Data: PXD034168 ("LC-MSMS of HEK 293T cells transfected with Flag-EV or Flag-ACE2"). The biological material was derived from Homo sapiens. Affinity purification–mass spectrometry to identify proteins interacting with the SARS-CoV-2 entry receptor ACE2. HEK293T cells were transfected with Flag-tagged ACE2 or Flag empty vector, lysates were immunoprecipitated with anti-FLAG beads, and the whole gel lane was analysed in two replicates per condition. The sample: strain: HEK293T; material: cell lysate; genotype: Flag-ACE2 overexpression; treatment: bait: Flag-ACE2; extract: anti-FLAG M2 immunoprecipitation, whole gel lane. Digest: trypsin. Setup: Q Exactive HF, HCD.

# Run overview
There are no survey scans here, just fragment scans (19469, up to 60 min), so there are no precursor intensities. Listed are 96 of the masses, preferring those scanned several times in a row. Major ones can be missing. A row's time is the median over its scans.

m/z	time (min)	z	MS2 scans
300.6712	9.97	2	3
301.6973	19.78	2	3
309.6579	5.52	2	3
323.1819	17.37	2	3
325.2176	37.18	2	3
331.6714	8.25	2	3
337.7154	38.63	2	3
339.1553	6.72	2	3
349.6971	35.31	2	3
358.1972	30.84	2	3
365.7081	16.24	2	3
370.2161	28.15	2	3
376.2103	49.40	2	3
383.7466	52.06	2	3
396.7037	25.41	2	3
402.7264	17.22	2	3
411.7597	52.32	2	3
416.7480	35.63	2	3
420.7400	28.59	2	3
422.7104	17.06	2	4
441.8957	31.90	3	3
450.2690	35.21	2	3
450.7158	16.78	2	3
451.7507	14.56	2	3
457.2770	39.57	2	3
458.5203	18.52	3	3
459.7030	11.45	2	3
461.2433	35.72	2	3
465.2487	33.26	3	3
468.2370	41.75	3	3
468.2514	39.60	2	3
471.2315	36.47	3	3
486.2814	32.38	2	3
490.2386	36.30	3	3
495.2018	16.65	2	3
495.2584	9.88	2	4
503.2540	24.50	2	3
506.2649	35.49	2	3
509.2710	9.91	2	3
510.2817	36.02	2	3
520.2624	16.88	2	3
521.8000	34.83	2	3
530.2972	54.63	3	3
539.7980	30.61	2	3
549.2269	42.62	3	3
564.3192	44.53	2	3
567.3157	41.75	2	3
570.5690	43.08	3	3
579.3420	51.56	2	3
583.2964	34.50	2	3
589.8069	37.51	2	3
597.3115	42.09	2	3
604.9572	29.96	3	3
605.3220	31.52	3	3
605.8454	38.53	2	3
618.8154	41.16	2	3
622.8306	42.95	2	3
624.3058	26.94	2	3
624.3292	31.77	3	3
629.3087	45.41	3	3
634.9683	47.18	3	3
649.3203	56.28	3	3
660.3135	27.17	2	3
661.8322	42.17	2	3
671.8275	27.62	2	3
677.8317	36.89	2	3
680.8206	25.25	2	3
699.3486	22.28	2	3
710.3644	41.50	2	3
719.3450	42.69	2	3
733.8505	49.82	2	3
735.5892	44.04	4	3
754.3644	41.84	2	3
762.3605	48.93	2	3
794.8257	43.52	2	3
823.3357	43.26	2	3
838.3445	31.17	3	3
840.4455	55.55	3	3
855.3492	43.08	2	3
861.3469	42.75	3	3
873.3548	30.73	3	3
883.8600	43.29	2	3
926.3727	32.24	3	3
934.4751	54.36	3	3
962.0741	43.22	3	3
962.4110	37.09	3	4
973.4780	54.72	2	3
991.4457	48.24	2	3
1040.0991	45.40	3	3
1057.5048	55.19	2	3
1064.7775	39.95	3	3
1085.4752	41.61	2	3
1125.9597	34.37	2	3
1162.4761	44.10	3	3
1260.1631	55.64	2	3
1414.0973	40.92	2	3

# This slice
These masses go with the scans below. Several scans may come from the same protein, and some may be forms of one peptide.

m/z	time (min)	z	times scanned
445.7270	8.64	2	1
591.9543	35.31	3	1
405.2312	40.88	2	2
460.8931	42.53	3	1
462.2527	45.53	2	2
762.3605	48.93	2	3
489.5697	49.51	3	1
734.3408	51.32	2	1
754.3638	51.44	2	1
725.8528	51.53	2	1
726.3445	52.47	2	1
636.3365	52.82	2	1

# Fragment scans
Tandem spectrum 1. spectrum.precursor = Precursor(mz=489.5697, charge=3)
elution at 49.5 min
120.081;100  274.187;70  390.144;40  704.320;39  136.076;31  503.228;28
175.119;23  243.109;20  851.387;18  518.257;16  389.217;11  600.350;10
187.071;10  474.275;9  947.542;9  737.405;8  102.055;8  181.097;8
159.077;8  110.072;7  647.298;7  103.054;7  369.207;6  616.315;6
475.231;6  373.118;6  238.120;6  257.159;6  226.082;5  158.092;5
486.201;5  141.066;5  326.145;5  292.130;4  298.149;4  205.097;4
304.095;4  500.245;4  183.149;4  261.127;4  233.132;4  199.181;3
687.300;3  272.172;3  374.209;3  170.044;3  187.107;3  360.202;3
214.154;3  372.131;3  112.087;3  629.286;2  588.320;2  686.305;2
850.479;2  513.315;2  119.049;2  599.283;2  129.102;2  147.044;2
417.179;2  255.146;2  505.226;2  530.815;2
Annotated peaks: 175.119 -> y1 +R; 274.187 -> y2 +V; 389.217 -> y3 +D; 518.257 -> y4 +E; 647.298 -> y5 +E; 704.320 -> y6 +G; 851.387 -> y7 +F; 243.109 -> b2 +NQ; 390.144 -> b3 +M(+15.99); 503.228 -> b4 +I; 616.315 -> b5 +L; 158.092 -> y1-17; 257.159 -> y2-17; 500.245 -> y4-18; 629.286 -> y5-18; 686.305 -> y6-18; 687.300 -> y6-17; 226.082 -> b2-17; 326.145 -> b3-64; 372.131 -> b3-18; 373.118 -> b3-17; 486.201 -> b4-17; 599.283 -> b5-17; 475.231 -> a4; 588.320 -> a5; 159.077 -> internal-GE-28; 187.071 -> internal-GE; 205.097 -> internal-FG; 233.132 -> internal-M(+15.99)I-28; 261.127 -> internal-M(+15.99)I; 374.209 -> internal-M(+15.99)IL; 102.055 -> imm E; 112.087 -> imm R-17; 120.081 -> imm F
Peptide matches:
1. NQM(+15.99)ILFGEEDVR, 99%
Protein: Angiotensin-converting enzyme 2 (ACE2, Q9BYF1)

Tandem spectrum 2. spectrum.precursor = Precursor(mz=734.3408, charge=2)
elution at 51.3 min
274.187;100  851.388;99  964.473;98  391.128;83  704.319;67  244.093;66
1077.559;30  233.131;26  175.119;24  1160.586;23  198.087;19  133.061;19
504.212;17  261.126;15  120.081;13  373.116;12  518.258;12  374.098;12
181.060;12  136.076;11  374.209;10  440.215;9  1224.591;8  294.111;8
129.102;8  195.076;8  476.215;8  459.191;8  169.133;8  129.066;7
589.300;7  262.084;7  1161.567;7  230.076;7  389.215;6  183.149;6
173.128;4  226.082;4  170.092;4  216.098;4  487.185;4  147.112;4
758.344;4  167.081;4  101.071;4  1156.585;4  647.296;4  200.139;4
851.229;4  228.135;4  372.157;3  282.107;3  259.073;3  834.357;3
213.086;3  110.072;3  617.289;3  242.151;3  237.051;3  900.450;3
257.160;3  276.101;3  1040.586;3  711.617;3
Relative to scan 1, the neutral mass is about 0.98 Da heavier. Recurring here: that scan's y1, y2, y3, y4, y5, y6 and y7. Shifted by that mass: that scan's b2 to 244.093, b3 to 391.128, b4 to 504.212, b5 to 617.289.
Annotated peaks: 175.119 -> y1 +R; 274.187 -> y2 +V; 389.215 -> y3 +D; 518.258 -> y4 +E; 647.296 -> y5 +E; 704.319 -> y6 +G; 851.388 -> y7 +F; 964.473 -> y8 +L; 1077.559 -> y9 +I; 1224.591 -> y10 +M(+15.99); 244.093 -> b2 +N(+0.98)Q; 391.128 -> b3 +M(+15.99); 504.212 -> b4 +I; 617.289 -> b5 +L; 257.160 -> y2-17; 834.357 -> y7-17; 1160.586 -> y10-64; 226.082 -> b2-18; 373.116 -> b3-18; 374.098 -> b3-17; 440.215 -> b4-64; 487.185 -> b4-17; 216.098 -> a2; 476.215 -> a4; 589.300 -> a5; 233.131 -> internal-M(+15.99)I-28; 261.126 -> internal-M(+15.99)I; 276.101 -> internal-QM(+15.99); 374.209 -> internal-M(+15.99)IL; 101.071 -> imm Q; 120.081 -> imm F
Peptide matches:
1. N(+0.98)QM(+15.99)ILFGEEDVR, 75%
2. NQ(+0.98)M(+15.99)ILFGEEDVR, 20%
The site of the modification is ambiguous.
Protein: Angiotensin-converting enzyme 2 (ACE2, Q9BYF1)

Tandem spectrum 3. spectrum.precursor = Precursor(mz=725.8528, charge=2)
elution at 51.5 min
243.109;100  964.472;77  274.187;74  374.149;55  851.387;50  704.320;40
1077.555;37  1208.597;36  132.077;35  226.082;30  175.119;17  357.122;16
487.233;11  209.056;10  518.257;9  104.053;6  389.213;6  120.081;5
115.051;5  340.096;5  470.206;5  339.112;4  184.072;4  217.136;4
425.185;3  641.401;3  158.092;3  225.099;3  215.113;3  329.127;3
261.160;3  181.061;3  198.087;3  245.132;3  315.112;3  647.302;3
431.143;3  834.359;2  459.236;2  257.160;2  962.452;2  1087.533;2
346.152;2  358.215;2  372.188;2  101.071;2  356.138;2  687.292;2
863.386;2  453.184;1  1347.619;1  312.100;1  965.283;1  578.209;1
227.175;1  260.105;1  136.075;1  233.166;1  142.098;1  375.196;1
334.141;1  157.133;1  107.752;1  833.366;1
Against scan 1, the neutral mass is about 16.00 Da lighter. Shared peaks include that scan's b2, y1, y2, y3, y4, y5, y6 and y7. Moved by the same mass: scan 1's b3 to 374.149, b4 to 487.233.
Annotated peaks: 175.119 -> y1 +R; 274.187 -> y2 +V; 389.213 -> y3 +D; 518.257 -> y4 +E; 647.302 -> y5 +E; 704.320 -> y6 +G; 851.387 -> y7 +F; 964.472 -> y8 +L; 1077.555 -> y9 +I; 1208.597 -> y10 +M; 243.109 -> b2 +NQ; 374.149 -> b3 +M; 487.233 -> b4 +I; 158.092 -> y1-17; 257.160 -> y2-17; 372.188 -> y3-17; 687.292 -> y6-17; 834.359 -> y7-17; 225.099 -> b2-18; 226.082 -> b2-17; 356.138 -> b3-18; 357.122 -> b3-17; 470.206 -> b4-17; 215.113 -> a2; 346.152 -> a3; 459.236 -> a4; 217.136 -> internal-MI-28; 227.175 -> internal-IL; 233.166 -> internal-LF-28; 245.132 -> internal-MI; 260.105 -> internal-QM; 261.160 -> internal-LF; 334.141 -> internal-FGE; 358.215 -> internal-MIL; 431.143 -> internal-GEED; 101.071 -> imm Q; 104.053 -> imm M; 120.081 -> imm F
Peptide matches:
1. NQMILFGEEDVR, 99%
Protein: Angiotensin-converting enzyme 2 (ACE2, Q9BYF1)

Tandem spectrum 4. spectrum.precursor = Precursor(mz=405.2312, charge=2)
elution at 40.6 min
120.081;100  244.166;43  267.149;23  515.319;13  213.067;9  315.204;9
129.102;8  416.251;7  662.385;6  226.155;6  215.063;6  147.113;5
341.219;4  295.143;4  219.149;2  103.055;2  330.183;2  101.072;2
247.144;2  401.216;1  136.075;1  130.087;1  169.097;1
Annotated peaks: 147.113 -> y1 +K; 244.166 -> y2 +P; 315.204 -> y3 +A; 416.251 -> y4 +T; 515.319 -> y5 +V; 662.385 -> y6 +F; 295.143 -> b2 +FF; 129.102 -> y1-18; 130.087 -> y1-17; 226.155 -> y2-18; 267.149 -> a2; 169.097 -> internal-AP; 219.149 -> internal-FV-28; 247.144 -> internal-FV; 120.081 -> imm F
Peptide matches:
1. FFVTAPK, 99%
Protein: Angiotensin-converting enzyme 2 (ACE2, Q9BYF1)

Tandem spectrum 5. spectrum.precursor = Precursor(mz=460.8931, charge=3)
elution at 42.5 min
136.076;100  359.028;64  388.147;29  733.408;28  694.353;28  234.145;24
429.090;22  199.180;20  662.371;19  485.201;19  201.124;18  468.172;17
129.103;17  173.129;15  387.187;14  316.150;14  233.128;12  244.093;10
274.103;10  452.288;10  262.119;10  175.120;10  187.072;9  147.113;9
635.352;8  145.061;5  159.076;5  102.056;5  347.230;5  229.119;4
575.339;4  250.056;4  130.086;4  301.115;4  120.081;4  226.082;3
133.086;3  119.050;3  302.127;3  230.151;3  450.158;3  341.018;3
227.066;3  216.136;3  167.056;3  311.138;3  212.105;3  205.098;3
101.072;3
Annotated peaks: 147.113 -> y1 +K; 234.145 -> y2 +S; 347.230 -> y3 +I; 575.339 -> y5 +ID; 662.371 -> y6 +S; 733.408 -> y7 +A; 145.061 -> b2 +SG; 274.103 -> b3 +E; 388.147 -> b4 +N; 485.201 -> b5 +P; 129.103 -> y1-18; 130.086 -> y1-17; 216.136 -> y2-18; 468.172 -> b5-17; 159.076 -> internal-AS; 173.129 -> internal-SI-28; 187.072 -> internal-GE; 201.124 -> internal-SI; 212.105 -> internal-NP; 226.082 -> internal-EN-18; 229.119 -> internal-ID; 244.093 -> internal-EN; 301.115 -> internal-GEN; 316.150 -> internal-SID; 387.187 -> internal-ASID; 102.056 -> imm E; 136.076 -> imm Y
Peptide matches:
1. SGENPYASIDISK, 99%
Protein: Angiotensin-converting enzyme 2 (ACE2, Q9BYF1)

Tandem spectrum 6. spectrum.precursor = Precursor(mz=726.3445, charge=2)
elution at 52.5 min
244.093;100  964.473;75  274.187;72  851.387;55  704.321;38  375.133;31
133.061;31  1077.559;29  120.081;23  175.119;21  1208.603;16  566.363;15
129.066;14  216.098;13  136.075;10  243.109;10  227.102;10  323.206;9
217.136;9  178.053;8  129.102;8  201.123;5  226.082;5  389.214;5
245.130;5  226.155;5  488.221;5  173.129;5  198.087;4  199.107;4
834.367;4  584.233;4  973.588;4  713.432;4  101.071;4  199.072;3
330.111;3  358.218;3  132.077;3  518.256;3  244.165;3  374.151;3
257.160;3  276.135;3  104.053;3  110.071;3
Relative to scan 3, this peptide measures about 0.98 Da heavier. Recurring here: scan 3's y2, y3, y4, y6, y7, y8, y9 and y10. Shifted by that mass: scan 3's b2 to 244.093, b3 to 375.133, b4 to 488.221.
Annotated peaks: 175.119 -> y1 +R; 274.187 -> y2 +V; 389.214 -> y3 +D; 518.256 -> y4 +E; 704.321 -> y6 +GE; 851.387 -> y7 +F; 964.473 -> y8 +L; 1077.559 -> y9 +I; 1208.603 -> y10 +M; 244.093 -> b2 +N(+0.98)Q; 375.133 -> b3 +M; 488.221 -> b4 +I; 257.160 -> y2-17; 834.367 -> y7-17; 226.082 -> b2-18; 216.098 -> a2; 217.136 -> internal-MI-28; 245.130 -> internal-MI; 358.218 -> internal-MIL; 101.071 -> imm Q; 104.053 -> imm M; 120.081 -> imm F
Peptide matches:
1. N(+0.98)QMILFGEEDVR, 85%
2. NQ(+0.98)MILFGEEDVR, 15%
The site of the modification is ambiguous.
Protein: Angiotensin-converting enzyme 2 (ACE2, Q9BYF1)

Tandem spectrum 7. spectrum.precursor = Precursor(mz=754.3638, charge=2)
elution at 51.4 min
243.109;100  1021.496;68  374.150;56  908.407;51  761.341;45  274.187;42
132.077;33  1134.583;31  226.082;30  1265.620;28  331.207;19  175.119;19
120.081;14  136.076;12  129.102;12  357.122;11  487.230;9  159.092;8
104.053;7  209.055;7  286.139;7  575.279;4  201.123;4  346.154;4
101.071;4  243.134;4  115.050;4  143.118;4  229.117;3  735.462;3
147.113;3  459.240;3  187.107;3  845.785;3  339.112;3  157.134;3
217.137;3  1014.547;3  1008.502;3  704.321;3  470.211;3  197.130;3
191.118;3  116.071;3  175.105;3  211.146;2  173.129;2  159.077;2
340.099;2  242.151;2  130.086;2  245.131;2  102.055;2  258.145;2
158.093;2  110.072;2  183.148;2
Annotated peaks: 175.119 -> y1 +R; 274.187 -> y2 +V; 575.279 -> y4 +E(+57.02)D; 704.321 -> y5 +E; 761.341 -> y6 +G; 908.407 -> y7 +F; 1021.496 -> y8 +L; 1134.583 -> y9 +I; 1265.620 -> y10 +M; 243.109 -> b2 +NQ; 374.150 -> b3 +M; 487.230 -> b4 +I; 158.093 -> y1-17; 226.082 -> b2-17; 357.122 -> b3-17; 470.211 -> b4-17; 346.154 -> a3; 459.240 -> a4; 217.137 -> internal-MI-28; 245.131 -> internal-MI; 101.071 -> imm Q; 102.055 -> imm E; 104.053 -> imm M; 120.081 -> imm F
Peptide matches:
1. NQMILFGEE(+57.02)DVR, 45%
2. NQMILFGEED(+57.02)VR, 30%
The site of the modification is ambiguous.
Protein: Angiotensin-converting enzyme 2 (ACE2, Q9BYF1), if the peptide is right

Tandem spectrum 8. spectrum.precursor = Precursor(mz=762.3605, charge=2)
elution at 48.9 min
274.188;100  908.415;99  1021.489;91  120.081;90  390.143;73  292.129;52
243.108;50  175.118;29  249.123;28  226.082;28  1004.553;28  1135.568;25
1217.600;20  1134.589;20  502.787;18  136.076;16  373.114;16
Annotated peaks: 175.118 -> y1 +R; 274.188 -> y2 +V; 908.415 -> y7; 1021.489 -> y8 +L; 1134.589 -> y9 +I; 243.108 -> b2 +NQ; 390.143 -> b3 +M(+15.99); 226.082 -> b2-17; 373.114 -> b3-17; 120.081 -> imm F
Peptide matches:
1. NQM(+15.99)ILFGE(+57.02)EDVR, 25%
2. NQM(+15.99)ILFGEE(+57.02)DVR, 25%
3. NQM(+15.99)ILFGEED(+57.02)VR, 20%
The site of the modification is ambiguous.
Protein: Angiotensin-converting enzyme 2 (ACE2, Q9BYF1), if the peptide is right

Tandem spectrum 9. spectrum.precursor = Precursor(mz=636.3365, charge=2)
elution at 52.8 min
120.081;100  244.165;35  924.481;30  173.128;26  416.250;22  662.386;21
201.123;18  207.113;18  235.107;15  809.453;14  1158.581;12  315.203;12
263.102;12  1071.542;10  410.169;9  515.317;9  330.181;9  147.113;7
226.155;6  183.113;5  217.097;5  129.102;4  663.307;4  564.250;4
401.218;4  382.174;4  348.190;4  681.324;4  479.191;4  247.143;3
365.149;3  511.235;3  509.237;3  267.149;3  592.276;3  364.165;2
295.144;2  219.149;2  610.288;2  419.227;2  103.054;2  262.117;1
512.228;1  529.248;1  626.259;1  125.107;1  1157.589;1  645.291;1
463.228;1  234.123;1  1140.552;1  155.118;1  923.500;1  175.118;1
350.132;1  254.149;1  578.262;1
Compared with scan 4, the neutral mass is about 462.21 Da heavier. Recurring here: that scan's y1, y2, y3, y4, y5 and y6.
Annotated peaks: 147.113 -> y1 +K; 244.165 -> y2 +P; 315.203 -> y3 +A; 416.250 -> y4 +T; 515.317 -> y5 +V; 662.386 -> y6 +F; 809.453 -> y7 +F; 924.481 -> y8 +N(+0.98); 1071.542 -> y9 +F; 1158.581 -> y10 +S; 201.123 -> b2 +IS; 348.190 -> b3 +F; 610.288 -> b5 +N(+0.98)F; 129.102 -> y1-18; 226.155 -> y2-18; 183.113 -> b2-18; 330.181 -> b3-18; 592.276 -> b5-18; 173.128 -> a2; 207.113 -> internal-SF-28; 217.097 -> internal-SF-18; 219.149 -> internal-FV-28; 235.107 -> internal-SF; 247.143 -> internal-FV; 263.102 -> internal-FN(+0.98); 267.149 -> internal-FF-28; 295.144 -> internal-FF; 350.132 -> internal-SFN(+0.98); 410.169 -> internal-FN(+0.98)F; 419.227 -> internal-FVTA; 509.237 -> internal-N(+0.98)FFV; 120.081 -> imm F
Peptide matches:
1. ISFN(+0.98)FFVTAPK, 99%
Protein: Angiotensin-converting enzyme 2 (ACE2, Q9BYF1)

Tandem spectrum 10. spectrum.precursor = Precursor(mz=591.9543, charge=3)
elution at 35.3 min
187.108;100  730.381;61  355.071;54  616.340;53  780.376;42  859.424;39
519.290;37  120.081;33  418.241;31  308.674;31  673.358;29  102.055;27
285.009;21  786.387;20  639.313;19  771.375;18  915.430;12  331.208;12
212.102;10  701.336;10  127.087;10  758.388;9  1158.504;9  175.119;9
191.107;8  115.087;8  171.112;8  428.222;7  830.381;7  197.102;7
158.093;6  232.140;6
Annotated peaks: 175.119 -> y1 +R; 232.140 -> y2 +G; 331.208 -> y3 +V; 418.241 -> y4 +S; 519.290 -> y5 +T; 616.340 -> y6 +P; 308.674 -> y6^2+; 673.358 -> y7 +G; 730.381 -> y8 +G; 859.424 -> y9 +E; 780.376 -> y15^2+; 428.222 -> b4; 639.313 -> b6 +PN; 786.387 -> b7 +F; 915.430 -> b8 +E; 1158.504 -> b11 +EGG; 158.093 -> y1-17; 771.375 -> y15-18^2+; 187.108 -> a2; 758.388 -> a7; 212.102 -> internal-PN; 102.055 -> imm E; 120.081 -> imm F
Peptide matches:
1. DVGRPNFEEGGPTSVGR, 99%
Protein: GRB10-interacting GYF protein 2 (GIGYF2, Q6Y7W6)

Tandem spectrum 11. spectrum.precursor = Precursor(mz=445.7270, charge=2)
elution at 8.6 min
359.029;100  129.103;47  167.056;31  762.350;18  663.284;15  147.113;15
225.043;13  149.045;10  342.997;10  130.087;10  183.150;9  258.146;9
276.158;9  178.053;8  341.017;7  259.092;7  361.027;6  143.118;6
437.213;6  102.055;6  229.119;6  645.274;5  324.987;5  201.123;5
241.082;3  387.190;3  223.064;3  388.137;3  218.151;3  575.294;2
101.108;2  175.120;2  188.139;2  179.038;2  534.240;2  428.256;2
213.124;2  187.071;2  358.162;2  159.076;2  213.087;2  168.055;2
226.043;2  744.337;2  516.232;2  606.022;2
Annotated peaks: 147.113 -> y1 +K; 276.158 -> y2 +E; 534.240 -> y4 +EE; 663.284 -> y5 +E; 762.350 -> y6 +V; 744.337 -> b6; 129.103 -> y1-18; 130.087 -> y1-17; 258.146 -> y2-18; 387.190 -> y3-18; 516.232 -> y4-18; 645.274 -> y5-18; 101.108 -> a1; 437.213 -> prec-17^2+; 358.162 -> internal-VEE; 388.137 -> internal-EEE; 102.055 -> imm E
Peptide matches:
1. KVEEEEK, 98%
Protein: GRB10-interacting GYF protein 2 (GIGYF2, Q6Y7W6)

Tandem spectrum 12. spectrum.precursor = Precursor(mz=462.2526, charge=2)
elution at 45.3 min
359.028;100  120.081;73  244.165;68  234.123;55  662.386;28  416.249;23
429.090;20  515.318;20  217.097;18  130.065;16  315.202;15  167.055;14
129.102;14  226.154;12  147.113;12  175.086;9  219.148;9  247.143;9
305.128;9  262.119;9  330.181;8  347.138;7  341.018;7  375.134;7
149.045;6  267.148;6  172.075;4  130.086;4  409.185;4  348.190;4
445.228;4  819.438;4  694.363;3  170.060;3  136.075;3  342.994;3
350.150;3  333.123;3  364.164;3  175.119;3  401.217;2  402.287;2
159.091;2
Relative to scan 4, the neutral mass is about 114.04 Da heavier. Recurring here: that scan's y1, y2, y3, y4, y5 and y6. Shifted by that mass: that scan's b2 to 409.185 (b3 here).
Annotated peaks: 147.113 -> y1 +K; 244.165 -> y2 +P; 315.202 -> y3 +A; 416.249 -> y4 +T; 515.318 -> y5 +V; 662.386 -> y6 +F; 262.119 -> b2 +NF; 409.185 -> b3 +F; 129.102 -> y1-18; 130.086 -> y1-17; 226.154 -> y2-18; 234.123 -> a2; 219.148 -> internal-FV-28; 247.143 -> internal-FV; 330.181 -> internal-FVT-18; 348.190 -> internal-FVT; 120.081 -> imm F
Peptide matches:
1. NFFVTAPK, 99%
Protein: Angiotensin-converting enzyme 2 (ACE2, Q9BYF1)

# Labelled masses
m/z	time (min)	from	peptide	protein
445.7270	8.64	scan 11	KVEEEEK	GIGYF2
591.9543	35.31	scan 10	DVGRPNFEEGGPTSVGR	GIGYF2
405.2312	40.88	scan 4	FFVTAPK	ACE2
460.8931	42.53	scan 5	SGENPYASIDISK	ACE2
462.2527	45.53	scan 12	NFFVTAPK	ACE2
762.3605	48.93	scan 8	NQM(+15.99)ILFGE(+57.02)EDVR (only a guess)	ACE2, if the peptide is right
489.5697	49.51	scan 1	NQM(+15.99)ILFGEEDVR	ACE2
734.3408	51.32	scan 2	N(+0.98)QM(+15.99)ILFGEEDVR (site uncertain)	ACE2
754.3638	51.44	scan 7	NQMILFGEE(+57.02)DVR (only a guess)	ACE2, if the peptide is right
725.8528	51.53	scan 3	NQMILFGEEDVR	ACE2
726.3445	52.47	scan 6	N(+0.98)QMILFGEEDVR (site uncertain)	ACE2
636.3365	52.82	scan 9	ISFN(+0.98)FFVTAPK	ACE2

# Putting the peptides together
- Scans 1, 2, 3, 4, 5, 6, 9 and 12: 5 peptides of Angiotensin-converting enzyme 2 (ACE2, Q9BYF1). These scans cover residues 660-671, 679-689 and 776-788 of its 805 residues. Scans 7 and 8 may belong here too.
- Scans 10 and 11: 2 peptides of GRB10-interacting GYF protein 2 (GIGYF2, Q6Y7W6). These scans cover residues 176-192 and 1114-1120 of its 1299 residues.